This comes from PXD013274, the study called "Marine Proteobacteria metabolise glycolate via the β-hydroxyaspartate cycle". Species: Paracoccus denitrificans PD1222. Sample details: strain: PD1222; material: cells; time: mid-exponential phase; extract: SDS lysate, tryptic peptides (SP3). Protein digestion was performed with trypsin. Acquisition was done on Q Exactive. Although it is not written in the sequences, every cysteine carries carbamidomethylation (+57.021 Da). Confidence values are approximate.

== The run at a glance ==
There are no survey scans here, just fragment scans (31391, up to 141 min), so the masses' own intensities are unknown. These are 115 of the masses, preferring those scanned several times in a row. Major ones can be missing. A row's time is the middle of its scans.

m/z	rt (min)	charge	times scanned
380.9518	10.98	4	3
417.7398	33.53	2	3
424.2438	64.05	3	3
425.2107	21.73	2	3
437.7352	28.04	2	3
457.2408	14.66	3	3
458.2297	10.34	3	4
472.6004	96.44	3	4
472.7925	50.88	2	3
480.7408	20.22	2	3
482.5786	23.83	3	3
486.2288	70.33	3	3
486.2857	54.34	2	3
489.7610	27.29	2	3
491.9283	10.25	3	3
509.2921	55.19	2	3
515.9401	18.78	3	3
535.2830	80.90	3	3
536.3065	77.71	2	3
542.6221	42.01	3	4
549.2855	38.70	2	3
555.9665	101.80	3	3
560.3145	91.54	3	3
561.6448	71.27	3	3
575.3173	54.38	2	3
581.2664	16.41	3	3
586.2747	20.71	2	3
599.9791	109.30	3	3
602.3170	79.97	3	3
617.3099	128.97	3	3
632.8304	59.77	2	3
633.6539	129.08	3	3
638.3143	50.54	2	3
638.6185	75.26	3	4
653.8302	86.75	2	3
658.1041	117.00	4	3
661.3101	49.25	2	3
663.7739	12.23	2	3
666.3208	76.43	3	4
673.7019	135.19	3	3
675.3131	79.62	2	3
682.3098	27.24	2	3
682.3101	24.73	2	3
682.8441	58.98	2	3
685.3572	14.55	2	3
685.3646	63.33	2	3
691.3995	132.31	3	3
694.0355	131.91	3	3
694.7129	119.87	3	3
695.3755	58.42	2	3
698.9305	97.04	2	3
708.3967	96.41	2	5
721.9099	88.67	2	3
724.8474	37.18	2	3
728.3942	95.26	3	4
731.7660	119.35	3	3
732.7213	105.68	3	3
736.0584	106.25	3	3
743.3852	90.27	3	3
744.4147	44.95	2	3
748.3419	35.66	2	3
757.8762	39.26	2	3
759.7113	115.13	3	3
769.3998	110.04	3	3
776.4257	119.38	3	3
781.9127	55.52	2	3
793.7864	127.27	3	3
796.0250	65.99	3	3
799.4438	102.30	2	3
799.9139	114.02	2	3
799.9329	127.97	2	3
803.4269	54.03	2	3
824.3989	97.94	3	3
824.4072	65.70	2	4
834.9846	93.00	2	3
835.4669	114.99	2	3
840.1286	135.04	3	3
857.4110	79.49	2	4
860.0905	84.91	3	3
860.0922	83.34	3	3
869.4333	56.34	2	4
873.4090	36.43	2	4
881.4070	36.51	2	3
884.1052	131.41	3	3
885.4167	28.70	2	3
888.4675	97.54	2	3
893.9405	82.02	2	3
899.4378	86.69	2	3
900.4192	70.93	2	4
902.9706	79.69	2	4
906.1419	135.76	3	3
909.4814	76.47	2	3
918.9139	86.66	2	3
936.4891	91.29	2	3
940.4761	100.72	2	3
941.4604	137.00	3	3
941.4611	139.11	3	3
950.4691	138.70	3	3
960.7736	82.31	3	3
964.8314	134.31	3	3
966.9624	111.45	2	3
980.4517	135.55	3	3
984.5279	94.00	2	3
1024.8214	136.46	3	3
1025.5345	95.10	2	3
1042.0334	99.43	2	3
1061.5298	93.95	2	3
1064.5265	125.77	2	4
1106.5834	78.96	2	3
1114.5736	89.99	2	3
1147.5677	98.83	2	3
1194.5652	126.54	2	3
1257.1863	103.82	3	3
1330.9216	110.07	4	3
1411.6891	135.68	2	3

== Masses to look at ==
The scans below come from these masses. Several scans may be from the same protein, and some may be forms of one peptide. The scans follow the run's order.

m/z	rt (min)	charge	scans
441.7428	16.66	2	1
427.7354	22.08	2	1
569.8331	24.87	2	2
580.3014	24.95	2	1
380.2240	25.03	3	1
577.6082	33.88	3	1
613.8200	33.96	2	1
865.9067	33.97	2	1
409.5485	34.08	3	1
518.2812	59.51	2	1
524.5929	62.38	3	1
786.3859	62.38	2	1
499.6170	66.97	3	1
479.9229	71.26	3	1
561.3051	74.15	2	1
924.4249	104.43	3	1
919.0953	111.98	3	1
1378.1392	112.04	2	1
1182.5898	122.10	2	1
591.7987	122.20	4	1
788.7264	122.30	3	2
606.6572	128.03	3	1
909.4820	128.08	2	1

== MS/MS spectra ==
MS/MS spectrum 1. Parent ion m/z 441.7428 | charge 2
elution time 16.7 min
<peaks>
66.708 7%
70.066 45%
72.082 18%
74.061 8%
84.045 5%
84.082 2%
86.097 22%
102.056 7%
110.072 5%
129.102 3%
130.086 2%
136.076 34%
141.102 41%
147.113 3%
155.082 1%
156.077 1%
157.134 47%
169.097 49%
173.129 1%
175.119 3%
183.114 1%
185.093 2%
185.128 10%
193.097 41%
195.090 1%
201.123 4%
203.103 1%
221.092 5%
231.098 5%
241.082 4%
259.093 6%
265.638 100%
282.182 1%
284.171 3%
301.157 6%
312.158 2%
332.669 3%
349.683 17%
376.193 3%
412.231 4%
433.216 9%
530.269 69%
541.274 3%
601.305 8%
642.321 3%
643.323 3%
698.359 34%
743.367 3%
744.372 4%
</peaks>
Sequence: AIPAPGGGSR
Probability: 0.99
Explained peaks:
  70.066 Imm-P
  86.097 Imm-L/I
  141.102 int PA-CO
  155.082 int PG
  157.134 a2
  169.097 int PA
  175.119 y1
  185.128 b2
  265.638 y6 2+
  282.182 b3
  301.157 y7 2+
  349.683 y8 2+
  376.193 y4
  433.216 y5
  530.269 y6
  601.305 y7
  698.359 y8
Likely co-fragmented peptide: GYEEVTTEAGHK [z=3] - y1 147.113, b2 221.092, y2 284.171, y4 412.231, y5 541.274, y6 642.321, y7 743.367

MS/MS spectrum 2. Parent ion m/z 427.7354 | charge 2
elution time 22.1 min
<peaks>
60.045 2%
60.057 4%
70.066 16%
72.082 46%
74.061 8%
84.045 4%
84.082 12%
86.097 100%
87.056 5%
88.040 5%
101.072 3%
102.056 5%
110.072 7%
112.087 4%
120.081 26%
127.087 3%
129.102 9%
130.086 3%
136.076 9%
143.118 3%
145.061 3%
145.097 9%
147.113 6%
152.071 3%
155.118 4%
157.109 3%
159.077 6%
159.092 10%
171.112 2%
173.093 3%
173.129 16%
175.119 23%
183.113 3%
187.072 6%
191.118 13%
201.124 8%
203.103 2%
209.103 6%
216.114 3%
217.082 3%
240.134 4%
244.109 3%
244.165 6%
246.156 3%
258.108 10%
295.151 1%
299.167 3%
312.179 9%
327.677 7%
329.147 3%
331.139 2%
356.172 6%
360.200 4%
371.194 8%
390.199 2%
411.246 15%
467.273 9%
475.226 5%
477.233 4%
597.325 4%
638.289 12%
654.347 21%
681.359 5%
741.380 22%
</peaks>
Sequence: LSGWVHR
Probability: 0.99
Explained peaks:
  60.045 Imm-S
  72.082 Imm-V
  86.097 Imm-L/I
  110.072 Imm-H
  112.087 Imm-R-NH3
  145.061 int SG
  157.109 y1-H2O
  159.092 Imm-W
  173.129 a2
  175.119 y1
  183.113 b2-H2O
  201.124 b2
  216.114 int GW-CO
  240.134 b3-H2O
  244.109 int GW
  295.151 y2-NH3
  299.167 y4 2+
  312.179 y2
  327.677 y5 2+
  331.139 int SGW
  371.194 y6 2+
  411.246 y3
  597.325 y4
  654.347 y5
  741.380 y6

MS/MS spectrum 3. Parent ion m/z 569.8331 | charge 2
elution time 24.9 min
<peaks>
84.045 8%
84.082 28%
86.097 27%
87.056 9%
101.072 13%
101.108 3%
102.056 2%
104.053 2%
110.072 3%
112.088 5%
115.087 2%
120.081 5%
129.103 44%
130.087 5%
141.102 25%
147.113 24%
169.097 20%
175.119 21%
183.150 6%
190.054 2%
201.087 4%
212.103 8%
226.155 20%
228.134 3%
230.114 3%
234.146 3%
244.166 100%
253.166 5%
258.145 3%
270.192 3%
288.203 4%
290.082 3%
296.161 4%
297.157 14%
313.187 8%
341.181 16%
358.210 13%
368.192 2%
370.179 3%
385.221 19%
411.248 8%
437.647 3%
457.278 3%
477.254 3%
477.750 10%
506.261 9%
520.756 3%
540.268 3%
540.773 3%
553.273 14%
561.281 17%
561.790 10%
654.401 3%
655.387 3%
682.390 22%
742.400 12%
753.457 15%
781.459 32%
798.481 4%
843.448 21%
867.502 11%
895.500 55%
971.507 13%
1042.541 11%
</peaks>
Sequence: LRDPSLVNPK
Probability: 0.99
Explained peaks:
  84.082 Imm-K-NH3
  86.097 Imm-L/I
  87.056 Imm-N
  101.108 Imm-K
  112.088 Imm-R-NH3
  129.103 y1-H2O
  130.087 y1-NH3
  147.113 y1
  212.103 int NP
  226.155 y2-H2O
  244.166 y2
  253.166 b2-NH3
  270.192 b2
  341.181 y3-NH3
  358.210 y3
  368.192 b3-NH3
  385.221 b3
  457.278 y4
  682.390 b6
  781.459 b7
  867.502 a8
  895.500 b8

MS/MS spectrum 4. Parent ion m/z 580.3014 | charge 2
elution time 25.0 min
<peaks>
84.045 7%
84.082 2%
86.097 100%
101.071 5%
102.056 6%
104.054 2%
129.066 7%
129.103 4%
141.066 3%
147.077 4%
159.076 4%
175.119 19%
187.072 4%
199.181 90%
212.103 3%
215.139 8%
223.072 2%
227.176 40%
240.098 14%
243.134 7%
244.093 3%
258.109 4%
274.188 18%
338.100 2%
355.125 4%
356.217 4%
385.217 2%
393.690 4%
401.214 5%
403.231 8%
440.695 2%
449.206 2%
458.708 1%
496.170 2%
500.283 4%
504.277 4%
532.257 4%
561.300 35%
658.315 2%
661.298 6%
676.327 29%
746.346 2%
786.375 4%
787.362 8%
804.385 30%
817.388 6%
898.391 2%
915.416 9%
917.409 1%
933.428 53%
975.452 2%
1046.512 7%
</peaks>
Sequence: LLEQDGTEVR
Probability: 0.99
Explained peaks:
  84.045 Imm-E-H2O
  86.097 Imm-L/I
  101.071 Imm-Q
  102.056 Imm-E
  141.066 int GT-H2O
  159.076 int GT
  175.119 y1
  199.181 a2
  215.139 int LE-CO
  227.176 b2
  240.098 int EQ-H2O
  243.134 int LE
  244.093 int QD
  258.109 int EQ
  274.188 y2
  356.217 b3
  385.217 y3-H2O
  393.690 y7-H2O 2+
  403.231 y3
  458.708 y8-NH3 2+
  504.277 y4
  561.300 y5
  658.315 y6-H2O
  676.327 y6
  786.375 y7-H2O
  787.362 y7-NH3
  804.385 y7
  915.416 y8-H2O
  933.428 y8
  1046.512 y9

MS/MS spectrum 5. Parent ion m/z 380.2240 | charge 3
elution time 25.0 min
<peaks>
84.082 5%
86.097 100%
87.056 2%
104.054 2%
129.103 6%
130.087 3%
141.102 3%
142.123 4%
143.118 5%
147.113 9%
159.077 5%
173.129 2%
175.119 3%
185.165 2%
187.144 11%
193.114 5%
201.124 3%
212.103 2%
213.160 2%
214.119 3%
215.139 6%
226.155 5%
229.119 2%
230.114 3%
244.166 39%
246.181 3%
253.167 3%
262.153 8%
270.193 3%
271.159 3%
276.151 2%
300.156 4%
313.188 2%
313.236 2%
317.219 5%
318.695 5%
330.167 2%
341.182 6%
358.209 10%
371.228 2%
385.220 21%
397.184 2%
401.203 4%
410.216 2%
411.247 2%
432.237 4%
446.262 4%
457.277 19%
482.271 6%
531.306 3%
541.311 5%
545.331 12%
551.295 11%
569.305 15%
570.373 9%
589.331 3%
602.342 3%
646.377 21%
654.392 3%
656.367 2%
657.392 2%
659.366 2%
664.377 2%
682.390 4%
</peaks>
The same neutral mass as scan 3, at another charge and at about the same time. Shared peaks include that scan's b2, b3, b6, y1, y2, y3 and y4.
Sequence: LRDPSLVNPK
Probability: 0.99
Explained peaks:
  84.082 Imm-K-NH3
  86.097 Imm-L/I
  87.056 Imm-N
  129.103 y1-H2O
  130.087 y1-NH3
  147.113 y1
  173.129 int SL-CO
  185.165 int LV-CO
  193.114 b3 2+
  201.124 int SL
  212.103 int NP
  213.160 int LV
  214.119 int VN
  226.155 y2-H2O
  244.166 y2
  253.167 b2-NH3
  270.193 b2
  276.151 b5-H2O 2+
  341.182 y3-NH3
  358.209 y3
  385.220 b3
  457.277 y4
  482.271 b4
  541.311 a5
  551.295 b5-H2O
  569.305 b5
  654.392 a6
  657.392 y6
  664.377 b6-H2O
  682.390 b6
Likely co-fragmented peptide: TGAVAWR [z=2] - b2 159.077, y1 175.119, b3 230.114, y3 432.237, y4 531.306, y5 602.342, y6 659.366

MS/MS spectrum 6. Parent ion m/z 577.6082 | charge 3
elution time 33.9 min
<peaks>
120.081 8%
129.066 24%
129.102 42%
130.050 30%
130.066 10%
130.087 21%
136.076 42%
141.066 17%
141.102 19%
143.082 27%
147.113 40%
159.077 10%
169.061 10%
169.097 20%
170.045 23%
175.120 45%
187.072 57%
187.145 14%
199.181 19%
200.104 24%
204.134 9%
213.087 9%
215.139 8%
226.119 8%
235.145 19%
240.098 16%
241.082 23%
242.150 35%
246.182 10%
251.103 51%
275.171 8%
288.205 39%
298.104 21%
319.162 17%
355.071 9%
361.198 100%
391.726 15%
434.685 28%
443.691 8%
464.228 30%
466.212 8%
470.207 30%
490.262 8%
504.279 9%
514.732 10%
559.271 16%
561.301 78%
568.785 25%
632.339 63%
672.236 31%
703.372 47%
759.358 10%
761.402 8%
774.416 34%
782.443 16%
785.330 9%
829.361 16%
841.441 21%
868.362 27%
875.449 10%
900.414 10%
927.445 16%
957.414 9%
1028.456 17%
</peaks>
Sequence: SHTCGELTAAAAGSEIR
Probability: 0.99
Explained peaks:
  175.120 y1
  200.104 int AAG
  288.205 y2
  434.685 b8-H2O 2+
  443.691 b8 2+
  470.207 b9-H2O 2+
  504.279 y4
  514.732 b10 2+
  561.301 y5
  632.339 y6
  672.236 b6
  703.372 y7
  774.416 y8
  785.330 b7
  868.362 b8-H2O
  957.414 b9
  1028.456 b10

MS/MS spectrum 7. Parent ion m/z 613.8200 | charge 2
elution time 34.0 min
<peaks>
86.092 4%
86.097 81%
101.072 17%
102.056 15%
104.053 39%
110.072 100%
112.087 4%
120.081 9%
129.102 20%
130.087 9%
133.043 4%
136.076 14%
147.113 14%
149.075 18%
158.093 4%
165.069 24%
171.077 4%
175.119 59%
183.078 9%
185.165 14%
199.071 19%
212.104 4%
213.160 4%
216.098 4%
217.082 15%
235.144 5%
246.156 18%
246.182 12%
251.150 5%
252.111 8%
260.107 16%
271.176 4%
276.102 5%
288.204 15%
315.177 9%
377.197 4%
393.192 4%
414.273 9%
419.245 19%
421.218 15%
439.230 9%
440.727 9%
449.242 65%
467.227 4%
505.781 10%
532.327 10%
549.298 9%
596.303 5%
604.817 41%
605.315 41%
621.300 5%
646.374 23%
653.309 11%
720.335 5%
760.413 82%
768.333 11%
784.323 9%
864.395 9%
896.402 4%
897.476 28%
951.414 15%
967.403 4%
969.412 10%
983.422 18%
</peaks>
Sequence: ESLHNNIMLR
Probability: 0.99
Explained peaks:
  86.097 Imm-L/I
  102.056 a1
  104.053 Imm-M
  110.072 Imm-H
  112.087 Imm-R-NH3
  158.093 y1-NH3
  175.119 y1
  199.071 b2-H2O
  217.082 b2
  251.150 int LH
  252.111 int HN
  271.176 y2-NH3
  288.204 y2
  315.177 y5-NH3 2+
  419.245 y3
  439.230 a4
  440.727 y7-NH3 2+
  449.242 y7 2+
  467.227 b4
  505.781 y8 2+
  532.327 y4
  549.298 y9 2+
  604.817 precursor-H2O 2+
  605.315 precursor-NH3 2+
  646.374 y5
  760.413 y6
  897.476 y7

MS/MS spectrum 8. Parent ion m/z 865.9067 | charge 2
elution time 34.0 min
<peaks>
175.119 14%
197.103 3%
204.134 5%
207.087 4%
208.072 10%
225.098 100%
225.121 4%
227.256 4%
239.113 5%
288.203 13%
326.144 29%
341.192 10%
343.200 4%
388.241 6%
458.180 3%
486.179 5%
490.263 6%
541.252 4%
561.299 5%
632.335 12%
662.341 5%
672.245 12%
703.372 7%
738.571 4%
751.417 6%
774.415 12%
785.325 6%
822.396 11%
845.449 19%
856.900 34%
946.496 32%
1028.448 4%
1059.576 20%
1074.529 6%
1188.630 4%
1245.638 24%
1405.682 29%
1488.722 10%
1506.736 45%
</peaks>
The same neutral mass as scan 6, in a different charge state and at about the same time. Shared peaks include scan 6's b7, b10, y1, y2, y5, y6, y7 and y8.
Sequence: SHTCGELTAAAAGSEIR
Probability: 0.99
Explained peaks:
  175.119 y1
  197.103 a2
  207.087 b2-H2O
  225.098 b2
  239.113 int HT
  288.203 y2
  326.144 b3
  458.180 a4
  486.179 b4
  561.299 y5
  632.335 y6
  672.245 b6
  703.372 y7
  774.415 y8
  785.325 b7
  822.396 y16 2+
  845.449 y9
  856.900 precursor-H2O 2+
  946.496 y10
  1028.448 b10
  1059.576 y11
  1188.630 y12
  1245.638 y13
  1405.682 y14
  1488.722 y15-H2O
  1506.736 y15

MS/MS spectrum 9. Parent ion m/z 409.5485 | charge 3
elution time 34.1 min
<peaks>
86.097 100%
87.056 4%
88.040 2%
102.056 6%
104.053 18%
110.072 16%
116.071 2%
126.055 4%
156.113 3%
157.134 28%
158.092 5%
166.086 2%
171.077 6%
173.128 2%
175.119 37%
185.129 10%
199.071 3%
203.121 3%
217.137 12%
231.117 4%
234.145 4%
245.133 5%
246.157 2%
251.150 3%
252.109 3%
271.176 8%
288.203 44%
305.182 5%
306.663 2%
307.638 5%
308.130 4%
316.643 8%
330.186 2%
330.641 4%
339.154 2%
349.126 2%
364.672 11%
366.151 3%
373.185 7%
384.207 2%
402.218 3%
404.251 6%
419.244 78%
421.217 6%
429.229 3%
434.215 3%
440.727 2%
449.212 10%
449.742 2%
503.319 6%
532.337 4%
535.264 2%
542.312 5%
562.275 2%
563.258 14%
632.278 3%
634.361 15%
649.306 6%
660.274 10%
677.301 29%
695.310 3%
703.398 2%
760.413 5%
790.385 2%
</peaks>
The same neutral mass as scan 7, at another charge and at about the same time. The peaks in common include that scan's y1, y2, y3 and y6.
Sequence: ESLHNNIMLR
Probability: 0.99
Explained peaks:
  86.097 Imm-L/I
  87.056 Imm-N
  102.056 a1
  104.053 Imm-M
  110.072 Imm-H
  158.092 y1-NH3
  175.119 y1
  199.071 b2-H2O
  217.137 int IM-CO
  245.133 int IM
  251.150 int LH
  252.109 int HN
  271.176 y2-NH3
  288.203 y2
  339.154 b6-H2O 2+
  366.151 int HNN
  402.218 y3-NH3
  419.244 y3
  440.727 y7-NH3 2+
  449.212 b4-H2O
  563.258 b5-H2O
  677.301 b6-H2O
  695.310 b6
  760.413 y6
  790.385 b7-H2O
Likely co-fragmented peptide: ALMVVASK [z=2] - b2 185.129, y2 234.145, y3 305.182, y4 404.251, y5 503.319, y6 634.361

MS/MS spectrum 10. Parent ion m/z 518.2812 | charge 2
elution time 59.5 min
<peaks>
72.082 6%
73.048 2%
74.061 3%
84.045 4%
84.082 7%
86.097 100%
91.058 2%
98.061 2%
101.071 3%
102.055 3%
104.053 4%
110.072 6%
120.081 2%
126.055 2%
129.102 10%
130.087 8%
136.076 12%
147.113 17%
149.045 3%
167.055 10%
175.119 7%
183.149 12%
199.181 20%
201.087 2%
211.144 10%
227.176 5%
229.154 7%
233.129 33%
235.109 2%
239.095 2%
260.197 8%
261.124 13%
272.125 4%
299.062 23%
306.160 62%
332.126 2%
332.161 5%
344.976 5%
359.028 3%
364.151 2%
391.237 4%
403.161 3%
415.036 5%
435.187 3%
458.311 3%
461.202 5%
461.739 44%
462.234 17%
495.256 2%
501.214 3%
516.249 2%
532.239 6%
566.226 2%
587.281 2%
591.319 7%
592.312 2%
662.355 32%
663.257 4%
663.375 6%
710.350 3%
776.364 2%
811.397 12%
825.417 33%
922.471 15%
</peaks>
Sequence: IPYAEAMLK
Probability: 0.99
Explained peaks:
  84.045 Imm-E-H2O
  84.082 Imm-K-NH3
  86.097 Imm-L/I
  102.055 Imm-E
  104.053 Imm-M
  129.102 y1-H2O
  130.087 y1-NH3
  136.076 Imm-Y
  147.113 y1
  183.149 a2
  201.087 int AE
  211.144 b2
  233.129 int PY-CO
  235.109 int YA
  260.197 y2
  261.124 int PY
  272.125 int AEA
  332.126 int EAM
  332.161 int PYA
  364.151 int YAE
  391.237 y3
  435.187 int YAEA
  461.202 int PYAE
  461.739 y8 2+
  532.239 int PYAEA
  591.319 y5
  662.355 y6
  776.364 b7
  825.417 y7
  922.471 y8

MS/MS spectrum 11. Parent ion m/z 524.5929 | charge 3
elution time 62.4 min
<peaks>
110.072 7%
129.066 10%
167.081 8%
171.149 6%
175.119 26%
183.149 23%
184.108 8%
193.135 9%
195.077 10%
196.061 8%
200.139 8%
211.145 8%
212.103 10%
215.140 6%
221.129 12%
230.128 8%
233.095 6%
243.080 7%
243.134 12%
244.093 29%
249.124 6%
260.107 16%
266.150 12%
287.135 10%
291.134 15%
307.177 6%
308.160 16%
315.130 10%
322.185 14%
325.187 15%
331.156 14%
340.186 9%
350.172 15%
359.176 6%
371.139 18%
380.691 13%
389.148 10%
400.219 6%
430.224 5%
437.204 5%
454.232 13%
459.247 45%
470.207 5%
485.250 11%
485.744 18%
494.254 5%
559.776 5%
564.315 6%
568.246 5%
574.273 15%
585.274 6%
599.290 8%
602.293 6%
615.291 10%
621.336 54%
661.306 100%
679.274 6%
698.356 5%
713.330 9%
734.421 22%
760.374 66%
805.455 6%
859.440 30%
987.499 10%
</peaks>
Sequence: NPIEMQVVSDHFR
Probability: 0.99
Explained peaks:
  110.072 Imm-H
  175.119 y1
  183.149 int PI-CO
  184.108 a2
  195.077 b2-NH3
  211.145 int PI
  212.103 b2
  215.140 int IE-CO
  230.128 y3 2+
  243.134 int IE
  260.107 int MQ
  307.177 b3-H2O
  308.160 b3-NH3
  322.185 y2
  325.187 b3
  331.156 y5 2+
  340.186 int PIE
  359.176 int MQV
  371.139 int EMQ-H2O
  380.691 y6 2+
  389.148 int EMQ
  430.224 y7 2+
  437.204 b4-NH3
  454.232 b4
  459.247 y3
  485.250 y8-H2O 2+
  485.744 y8-NH3 2+
  494.254 y8 2+
  559.776 y9 2+
  568.246 b5-NH3
  574.273 y4
  585.274 b5
  599.290 int PIEMQ
  615.291 y10-H2O 2+
  661.306 y5
  698.356 int PIEMQV
  713.330 b6
  760.374 y6
  859.440 y7
  987.499 y8

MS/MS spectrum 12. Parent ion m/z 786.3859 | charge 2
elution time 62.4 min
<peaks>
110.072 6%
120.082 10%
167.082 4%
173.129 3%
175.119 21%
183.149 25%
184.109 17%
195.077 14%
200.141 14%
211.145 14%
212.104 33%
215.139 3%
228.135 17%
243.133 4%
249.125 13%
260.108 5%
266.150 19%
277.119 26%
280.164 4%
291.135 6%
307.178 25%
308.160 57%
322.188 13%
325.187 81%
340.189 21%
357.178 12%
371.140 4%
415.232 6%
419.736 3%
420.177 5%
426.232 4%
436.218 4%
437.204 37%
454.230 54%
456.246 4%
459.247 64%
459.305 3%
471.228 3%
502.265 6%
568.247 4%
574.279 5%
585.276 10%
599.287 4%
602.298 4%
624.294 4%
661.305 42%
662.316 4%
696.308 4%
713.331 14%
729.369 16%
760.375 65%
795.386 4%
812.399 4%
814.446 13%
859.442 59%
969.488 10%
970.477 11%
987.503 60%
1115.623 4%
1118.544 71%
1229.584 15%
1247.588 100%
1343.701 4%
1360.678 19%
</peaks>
The same neutral mass as scan 11, in a different charge state and at about the same time. Recurring here: scan 11's y1, y2, y3, y4, y5, y6, y7 and y8.
Sequence: NPIEMQVVSDHFR
Probability: 0.99
Explained peaks:
  110.072 Imm-H
  120.082 Imm-F
  175.119 y1
  183.149 int PI-CO
  184.109 a2
  195.077 b2-NH3
  200.141 int QV-CO
  211.145 int PI
  212.104 b2
  215.139 int IE-CO
  228.135 int QV
  243.133 int IE
  260.108 int MQ
  307.178 b3-H2O
  308.160 b3-NH3
  322.188 y2
  325.187 b3
  340.189 int PIE
  436.218 b4-H2O
  437.204 b4-NH3
  454.230 b4
  459.247 y3
  471.228 int PIEM
  568.247 b5-NH3
  574.279 y4
  585.276 b5
  599.287 int PIEMQ
  624.294 y10 2+
  661.305 y5
  696.308 b6-NH3
  713.331 b6
  729.369 y12 2+
  760.375 y6
  812.399 b7
  859.442 y7
  969.488 y8-H2O
  970.477 y8-NH3
  987.503 y8
  1118.544 y9
  1229.584 y10-H2O
  1247.588 y10
  1360.678 y11

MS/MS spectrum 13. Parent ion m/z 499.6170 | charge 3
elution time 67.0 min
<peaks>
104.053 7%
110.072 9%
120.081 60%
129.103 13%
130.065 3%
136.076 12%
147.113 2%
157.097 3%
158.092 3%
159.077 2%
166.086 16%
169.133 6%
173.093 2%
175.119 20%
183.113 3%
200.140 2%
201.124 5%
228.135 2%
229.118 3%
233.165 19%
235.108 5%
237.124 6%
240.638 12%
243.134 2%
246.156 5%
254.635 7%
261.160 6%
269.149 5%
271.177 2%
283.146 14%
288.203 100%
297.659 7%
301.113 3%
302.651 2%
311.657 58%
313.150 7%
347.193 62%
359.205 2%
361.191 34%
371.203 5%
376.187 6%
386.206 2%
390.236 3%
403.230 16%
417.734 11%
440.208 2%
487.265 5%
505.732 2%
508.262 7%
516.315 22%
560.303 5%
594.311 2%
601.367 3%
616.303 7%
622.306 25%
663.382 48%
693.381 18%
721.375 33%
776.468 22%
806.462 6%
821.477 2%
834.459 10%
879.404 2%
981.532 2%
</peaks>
Sequence: VRDHGGVLFIDLR
Probability: 0.99
Explained peaks:
  110.072 Imm-H
  120.081 Imm-F
  129.103 int GV-CO
  157.097 int GV
  158.092 y1-NH3
  175.119 y1
  201.124 int ID-CO
  229.118 int ID
  233.165 int LF-CO
  254.635 b4 2+
  261.160 int LF
  271.177 y2-NH3
  283.146 b5 2+
  288.203 y2
  302.651 b6-H2O 2+
  311.657 b6 2+
  361.191 b7 2+
  371.203 b3
  376.187 int FID
  386.206 y3-NH3
  403.230 y3
  417.734 b8 2+
  508.262 b4
  516.315 y4
  594.311 a6
  622.306 b6
  663.382 y5
  693.381 a7
  721.375 b7
  776.468 y6
  806.462 a8
  834.459 b8
  981.532 b9

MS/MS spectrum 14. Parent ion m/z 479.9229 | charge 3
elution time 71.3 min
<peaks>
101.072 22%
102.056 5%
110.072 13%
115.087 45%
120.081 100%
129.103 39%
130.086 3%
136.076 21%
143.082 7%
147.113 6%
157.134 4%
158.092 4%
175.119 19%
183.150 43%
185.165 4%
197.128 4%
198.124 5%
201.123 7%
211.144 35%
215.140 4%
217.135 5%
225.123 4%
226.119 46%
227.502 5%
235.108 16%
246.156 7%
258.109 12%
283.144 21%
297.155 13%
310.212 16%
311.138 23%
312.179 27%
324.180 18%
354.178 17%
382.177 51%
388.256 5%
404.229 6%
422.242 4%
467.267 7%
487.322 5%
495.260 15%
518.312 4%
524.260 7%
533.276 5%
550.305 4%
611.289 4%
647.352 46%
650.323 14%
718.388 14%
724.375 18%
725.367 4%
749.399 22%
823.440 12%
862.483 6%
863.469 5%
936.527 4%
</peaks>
Sequence: FYALPQAPQQFK
Probability: 0.99
Explained peaks:
  101.072 Imm-Q
  120.081 Imm-F
  129.103 y1-H2O
  130.086 y1-NH3
  136.076 Imm-Y
  147.113 y1
  283.144 a2
  297.155 int PQA
  311.138 b2
  324.180 y5 2+
  354.178 a3
  382.177 b3
  404.229 y3-H2O
  422.242 y3
  467.267 a4
  495.260 b4
  533.276 y4-NH3
  550.305 y4
  647.352 y5
  650.323 int PQAPQQ
  718.388 y6

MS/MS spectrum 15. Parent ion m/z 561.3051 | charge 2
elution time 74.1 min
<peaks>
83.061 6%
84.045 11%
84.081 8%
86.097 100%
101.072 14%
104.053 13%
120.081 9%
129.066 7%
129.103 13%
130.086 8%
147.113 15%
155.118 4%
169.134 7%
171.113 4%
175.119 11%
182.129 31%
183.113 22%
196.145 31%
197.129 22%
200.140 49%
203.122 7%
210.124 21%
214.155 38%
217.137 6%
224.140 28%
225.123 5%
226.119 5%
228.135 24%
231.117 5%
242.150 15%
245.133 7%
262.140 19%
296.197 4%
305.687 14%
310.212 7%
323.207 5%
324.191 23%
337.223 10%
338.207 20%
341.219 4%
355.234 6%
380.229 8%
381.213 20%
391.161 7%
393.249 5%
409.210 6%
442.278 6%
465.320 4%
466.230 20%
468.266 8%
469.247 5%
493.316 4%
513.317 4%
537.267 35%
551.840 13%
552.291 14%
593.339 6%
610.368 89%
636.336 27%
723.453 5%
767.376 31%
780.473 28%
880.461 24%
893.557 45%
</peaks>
Sequence: QLIMVAGFDK
Probability: 0.99
Explained peaks:
  84.045 Imm-Q-NH3
  84.081 Imm-K-NH3
  86.097 Imm-L/I
  101.072 a1
  104.053 Imm-M
  120.081 Imm-F
  129.066 int AG
  129.103 y1-H2O
  130.086 y1-NH3
  147.113 y1
  171.113 int VA
  203.122 int MV-CO
  214.155 a2
  217.137 int IM-CO
  224.140 b2-H2O
  225.123 b2-NH3
  228.135 int VAG
  231.117 int MV
  242.150 b2
  245.133 int IM
  262.140 y2
  337.223 b3-H2O
  338.207 b3-NH3
  355.234 b3
  391.161 int AGFD
  409.210 y3
  466.230 y4
  468.266 b4-H2O
  469.247 b4-NH3
  537.267 y5
  636.336 y6
  767.376 y7
  880.461 y8

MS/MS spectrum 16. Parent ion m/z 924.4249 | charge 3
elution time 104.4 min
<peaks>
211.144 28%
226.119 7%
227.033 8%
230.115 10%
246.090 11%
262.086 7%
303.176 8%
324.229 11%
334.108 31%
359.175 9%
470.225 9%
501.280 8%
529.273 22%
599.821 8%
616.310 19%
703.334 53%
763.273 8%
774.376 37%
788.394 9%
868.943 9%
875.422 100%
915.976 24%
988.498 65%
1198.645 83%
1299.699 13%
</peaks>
Sequence: DAM(+15.99)WDQGFTEFQTPIITASSPEGAR
Probability: 0.90
Explained peaks:
  211.144 int PI
  230.115 int QT
  303.176 y3
  324.229 int PII
  334.108 b3
  529.273 y5
  599.821 y12 2+
  616.310 y6
  703.334 y7
  763.273 b6
  774.376 y8
  875.422 y9
  988.498 y10
  1198.645 y12
  1299.699 y13

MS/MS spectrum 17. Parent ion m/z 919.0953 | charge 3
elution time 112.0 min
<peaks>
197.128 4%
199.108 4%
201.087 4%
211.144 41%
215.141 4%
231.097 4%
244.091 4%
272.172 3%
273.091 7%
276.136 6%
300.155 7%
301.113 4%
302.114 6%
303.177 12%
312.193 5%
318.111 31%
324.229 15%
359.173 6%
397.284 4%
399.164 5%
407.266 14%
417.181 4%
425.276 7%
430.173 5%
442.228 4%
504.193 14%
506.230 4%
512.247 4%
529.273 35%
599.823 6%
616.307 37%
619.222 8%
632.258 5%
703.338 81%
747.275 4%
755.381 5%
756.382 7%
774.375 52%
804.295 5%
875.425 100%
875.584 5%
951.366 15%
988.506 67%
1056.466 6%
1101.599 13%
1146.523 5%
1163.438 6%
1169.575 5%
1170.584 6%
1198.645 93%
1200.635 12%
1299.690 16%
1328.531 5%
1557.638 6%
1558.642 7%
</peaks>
Relative to scan 16, the neutral mass is about 15.99 Da lighter. Recurring here: that scan's y6, y7, y8, y9, y10, y12, y12 2+ and y13. Shifted by that mass: scan 16's b3 to 318.111, b6 to 747.275.
Sequence: DAMWDQGFTEFQTPIITASSPEGAR
Probability: 0.99
Explained peaks:
  197.128 int IT-H2O
  199.108 int TP
  211.144 int PI
  215.141 int IT
  231.097 int TE
  244.091 int DQ
  276.136 int FQ
  301.113 int DQG
  302.114 int WD
  303.177 y3
  312.193 int TPI
  318.111 b3
  324.229 int PII
  425.276 int TPII
  430.173 int WDQ
  504.193 b4
  512.247 y5-NH3
  529.273 y5
  599.823 y12 2+
  616.307 y6
  619.222 b5
  703.338 y7
  747.275 b6
  774.375 y8
  804.295 b7
  875.425 y9
  951.366 b8
  988.506 y10
  1101.599 y11
  1163.438 b10-H2O
  1198.645 y12
  1299.690 y13
  1328.531 b11
  1557.638 b13
  1558.642 b13 13C

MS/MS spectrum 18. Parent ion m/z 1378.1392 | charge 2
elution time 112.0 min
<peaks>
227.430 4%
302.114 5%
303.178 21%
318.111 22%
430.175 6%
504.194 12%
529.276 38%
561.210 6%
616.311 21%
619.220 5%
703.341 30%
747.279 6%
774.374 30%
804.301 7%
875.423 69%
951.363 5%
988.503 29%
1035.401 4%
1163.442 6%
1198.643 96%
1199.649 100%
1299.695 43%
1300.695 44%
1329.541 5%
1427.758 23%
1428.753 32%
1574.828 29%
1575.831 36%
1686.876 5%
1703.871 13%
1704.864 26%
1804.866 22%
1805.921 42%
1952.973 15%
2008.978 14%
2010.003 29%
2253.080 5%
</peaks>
Same neutral mass as scan 17, in a different charge state and at about the same time. Shared peaks include that scan's y5, y6, y7, y8, y9, y10, y12 and y13.
Sequence: DAMWDQGFTEFQTPIITASSPEGAR
Probability: 0.99
Explained peaks:
  302.114 int WD
  303.178 y3
  318.111 b3
  430.175 int WDQ
  504.194 b4
  529.276 y5
  616.311 y6
  619.220 b5
  703.341 y7
  747.279 b6
  774.374 y8
  804.301 b7
  875.423 y9
  951.363 b8
  988.503 y10
  1035.401 b9-NH3
  1163.442 b10-H2O
  1198.643 y12
  1199.649 y12 13C
  1299.695 y13
  1300.695 y13 13C
  1427.758 y14
  1428.753 y14 13C
  1574.828 y15
  1575.831 y15 13C
  1703.871 y16
  1704.864 y16 13C
  2008.978 y19

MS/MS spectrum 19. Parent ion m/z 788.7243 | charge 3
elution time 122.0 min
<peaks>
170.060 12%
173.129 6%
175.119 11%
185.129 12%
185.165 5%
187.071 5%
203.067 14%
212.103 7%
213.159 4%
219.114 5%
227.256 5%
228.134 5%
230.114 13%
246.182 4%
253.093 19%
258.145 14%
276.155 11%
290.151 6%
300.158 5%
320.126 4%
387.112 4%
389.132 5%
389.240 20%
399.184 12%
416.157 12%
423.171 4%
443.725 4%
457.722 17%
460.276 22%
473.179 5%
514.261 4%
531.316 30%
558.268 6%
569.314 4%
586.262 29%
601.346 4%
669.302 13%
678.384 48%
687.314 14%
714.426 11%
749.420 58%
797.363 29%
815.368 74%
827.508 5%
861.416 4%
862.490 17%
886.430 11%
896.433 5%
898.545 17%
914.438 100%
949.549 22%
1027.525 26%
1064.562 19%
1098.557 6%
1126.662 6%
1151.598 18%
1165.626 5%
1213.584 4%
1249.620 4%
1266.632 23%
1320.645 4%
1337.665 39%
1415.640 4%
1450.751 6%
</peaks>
Sequence: DHYGITQVIADSDSLAFAALEK
Probability: 0.90
Explained peaks:
  185.129 int IA
  185.165 int VI-CO
  187.071 int AD
  203.067 int DS
  212.103 int TQ-H2O
  213.159 int VI
  219.114 int AF
  228.134 int QV
  230.114 int TQ
  253.093 b2
  258.145 y2-H2O
  276.155 y2
  290.151 int AFA
  300.158 int IAD
  389.132 int ADSD
  389.240 y3
  399.184 b7-H2O 2+
  416.157 b3
  457.722 b8 2+
  460.276 y4
  473.179 b4
  514.261 b9 2+
  531.316 y5
  558.268 a5
  586.262 b5
  669.302 b6-H2O
  678.384 y6
  687.314 b6
  749.420 y7
  797.363 b7-H2O
  815.368 b7
  896.433 b8-H2O
  914.438 b8
  1027.525 b9
  1064.562 y10
  1098.557 b10
  1151.598 y11
  1213.584 b11
  1266.632 y12
  1320.645 y13-NH3
  1337.665 y13
  1415.640 b13
  1450.751 y14

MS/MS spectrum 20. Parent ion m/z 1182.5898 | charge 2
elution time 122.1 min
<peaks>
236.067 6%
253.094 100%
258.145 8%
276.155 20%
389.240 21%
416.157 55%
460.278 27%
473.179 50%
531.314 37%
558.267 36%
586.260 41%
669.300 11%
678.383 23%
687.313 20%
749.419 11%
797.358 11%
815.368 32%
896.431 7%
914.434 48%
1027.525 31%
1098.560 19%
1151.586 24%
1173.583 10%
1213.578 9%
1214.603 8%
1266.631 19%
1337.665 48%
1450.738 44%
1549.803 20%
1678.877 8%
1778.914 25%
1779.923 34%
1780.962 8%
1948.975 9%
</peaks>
The same neutral mass as scan 19, in a different charge state and at about the same time. Recurring here: that scan's y4, y5, y6, y7, y11, y12, y13 and y14.
Sequence: DHYGITQVIADSDSLAFAALEK
Probability: 0.99
Explained peaks:
  253.094 b2
  258.145 y2-H2O
  276.155 y2
  389.240 y3
  416.157 b3
  460.278 y4
  473.179 b4
  531.314 y5
  558.267 a5
  586.260 b5
  669.300 b6-H2O
  678.383 y6
  687.313 b6
  749.419 y7
  797.358 b7-H2O
  815.368 b7
  896.431 b8-H2O
  914.434 b8
  1027.525 b9
  1098.560 b10
  1151.586 y11
  1173.583 precursor-H2O 2+
  1213.578 b11
  1266.631 y12
  1337.665 y13
  1450.738 y14
  1549.803 y15
  1778.914 y17
  1779.923 y17 13C

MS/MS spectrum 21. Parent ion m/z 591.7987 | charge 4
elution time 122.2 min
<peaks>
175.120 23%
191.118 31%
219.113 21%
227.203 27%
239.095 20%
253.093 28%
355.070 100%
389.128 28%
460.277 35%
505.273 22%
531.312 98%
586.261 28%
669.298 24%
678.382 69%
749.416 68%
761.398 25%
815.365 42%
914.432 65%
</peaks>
The same neutral mass as scan 20, in a different charge state and at about the same time. The peaks in common include scan 20's b2, b5, b7, b8, y4, y5, y6 and y7.
Sequence: DHYGITQVIADSDSLAFAALEK
Probability: 0.90
Explained peaks:
  191.118 int AF-CO
  219.113 int AF
  253.093 b2
  389.128 int ADSD
  460.277 y4
  531.312 y5
  586.261 b5
  669.298 b6-H2O
  678.382 y6
  749.416 y7
  815.365 b7
  914.432 b8

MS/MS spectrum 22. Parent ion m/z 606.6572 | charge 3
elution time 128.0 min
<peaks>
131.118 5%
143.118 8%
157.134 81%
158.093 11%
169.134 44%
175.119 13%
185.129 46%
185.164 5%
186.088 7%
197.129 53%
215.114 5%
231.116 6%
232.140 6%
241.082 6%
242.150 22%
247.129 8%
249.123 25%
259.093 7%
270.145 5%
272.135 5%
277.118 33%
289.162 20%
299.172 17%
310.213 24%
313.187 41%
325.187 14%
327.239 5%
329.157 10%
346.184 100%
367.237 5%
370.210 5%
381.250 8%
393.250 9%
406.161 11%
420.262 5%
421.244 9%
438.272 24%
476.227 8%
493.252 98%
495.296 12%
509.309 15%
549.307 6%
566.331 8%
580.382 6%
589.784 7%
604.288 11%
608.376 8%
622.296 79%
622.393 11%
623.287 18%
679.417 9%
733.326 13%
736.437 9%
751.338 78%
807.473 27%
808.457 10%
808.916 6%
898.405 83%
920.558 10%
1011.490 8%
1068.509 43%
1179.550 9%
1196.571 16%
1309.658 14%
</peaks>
Sequence: AIQPVIQGLFEEFGGGR
Probability: 0.99
Explained peaks:
  157.134 a2
  158.093 y1-NH3
  169.134 int PV-CO
  175.119 y1
  185.129 b2
  186.088 int QG
  197.129 int PV
  215.114 y2-NH3
  232.140 y2
  241.082 int EE-H2O
  242.150 int IQ
  247.129 y5 2+
  249.123 int FE-CO
  259.093 int EE
  272.135 y3-NH3
  277.118 int FE
  289.162 y3
  299.172 int IQG
  310.213 int PVI
  313.187 b3
  325.187 int QPV
  329.157 y4-NH3
  346.184 y4
  406.161 int FEE
  438.272 int IQPV
  476.227 y5-NH3
  493.252 y5
  495.296 int PVIQG
  509.309 b5
  589.784 y11-H2O 2+
  604.288 y6-H2O
  608.376 int PVIQGL
  622.296 y6
  622.393 b6
  733.326 y7-H2O
  751.338 y7
  807.473 b8
  898.405 y8
  920.558 b9
  1011.490 y9
  1068.509 y10
  1179.550 y11-NH3
  1196.571 y11
  1309.658 y12

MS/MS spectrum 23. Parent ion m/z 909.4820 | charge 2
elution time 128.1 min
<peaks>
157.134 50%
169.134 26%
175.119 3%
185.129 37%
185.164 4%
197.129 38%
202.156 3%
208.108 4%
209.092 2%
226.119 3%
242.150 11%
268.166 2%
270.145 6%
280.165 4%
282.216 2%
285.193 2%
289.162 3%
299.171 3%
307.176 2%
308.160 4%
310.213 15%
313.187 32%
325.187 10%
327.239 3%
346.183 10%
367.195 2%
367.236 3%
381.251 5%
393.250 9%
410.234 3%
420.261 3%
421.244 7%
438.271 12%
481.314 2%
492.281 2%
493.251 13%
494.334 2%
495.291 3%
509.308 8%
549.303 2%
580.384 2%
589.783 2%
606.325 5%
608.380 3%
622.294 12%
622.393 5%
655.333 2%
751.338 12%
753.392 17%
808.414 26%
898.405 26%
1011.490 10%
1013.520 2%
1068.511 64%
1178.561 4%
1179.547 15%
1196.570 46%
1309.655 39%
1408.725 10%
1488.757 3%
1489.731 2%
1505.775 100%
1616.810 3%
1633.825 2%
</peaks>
The same neutral mass as scan 22, at another charge and at about the same time. The peaks in common include scan 22's y5, y6, y7, y8, y9, y10, y11 and y12.
Sequence: AIQPVIQGLFEEFGGGR
Probability: 0.99
Explained peaks:
  157.134 a2
  169.134 int PV-CO
  175.119 y1
  185.129 b2
  197.129 int PV
  226.119 int QP
  242.150 int IQ
  285.193 a3
  289.162 y3
  299.171 int IQG
  310.213 int PVI
  313.187 b3
  325.187 int QPV
  346.183 y4
  438.271 int IQPV
  481.314 a5
  492.281 b5-NH3
  493.251 y5
  495.291 int PVIQG
  509.308 b5
  589.783 y11-H2O 2+
  608.380 int PVIQGL
  622.294 y6
  622.393 b6
  655.333 y12 2+
  751.338 y7
  753.392 y14 2+
  808.414 y15-H2O 2+
  898.405 y8
  1011.490 y9
  1068.511 y10
  1178.561 y11-H2O
  1179.547 y11-NH3
  1196.570 y11
  1309.655 y12
  1408.725 y13
  1488.757 y14-NH3
  1505.775 y14
  1616.810 y15-NH3
  1633.825 y15

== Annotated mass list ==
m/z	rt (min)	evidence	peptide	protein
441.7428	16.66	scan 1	AIPAPGGGSR	aspS
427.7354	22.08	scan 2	LSGWVHR	aspS
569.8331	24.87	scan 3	LRDPSLVNPK	aspS
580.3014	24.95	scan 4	LLEQDGTEVR	aspS
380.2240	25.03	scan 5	LRDPSLVNPK	aspS
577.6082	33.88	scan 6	SHTCGELTAAAAGSEIR	aspS
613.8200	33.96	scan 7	ESLHNNIMLR	aspS
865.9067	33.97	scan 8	SHTCGELTAAAAGSEIR	aspS
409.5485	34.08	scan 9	ESLHNNIMLR	aspS
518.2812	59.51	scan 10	IPYAEAMLK	aspS
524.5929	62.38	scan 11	NPIEMQVVSDHFR	aspS
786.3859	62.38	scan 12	NPIEMQVVSDHFR	aspS
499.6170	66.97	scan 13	VRDHGGVLFIDLR	aspS
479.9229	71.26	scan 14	FYALPQAPQQFK	aspS
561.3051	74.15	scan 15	QLIMVAGFDK	aspS
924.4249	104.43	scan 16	DAM(+15.99)WDQGFTEFQTPIITASSPEGAR	aspS
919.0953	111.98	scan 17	DAMWDQGFTEFQTPIITASSPEGAR	aspS
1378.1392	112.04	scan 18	DAMWDQGFTEFQTPIITASSPEGAR	aspS
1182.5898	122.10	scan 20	DHYGITQVIADSDSLAFAALEK	aspS
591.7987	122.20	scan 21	DHYGITQVIADSDSLAFAALEK	aspS
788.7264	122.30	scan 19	DHYGITQVIADSDSLAFAALEK	aspS
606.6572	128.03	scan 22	AIQPVIQGLFEEFGGGR	aspS
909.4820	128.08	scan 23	AIQPVIQGLFEEFGGGR	aspS

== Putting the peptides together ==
- Scans 1, 2, 3, 4, 5, 6, 7, 8, 9, 10, 11, 12, 13, 14, 15, 16, 17, 18, 19, 20, 21, 22 and 23: 14 peptides of Aspartate--tRNA(Asp/Asn) ligase (aspS, A1B431). These scans cover residues 6-64, 79-88, 136-145, 154-178, 191-212, 252-268, 277-285, 295-307 and 317-336 of its 591 residues.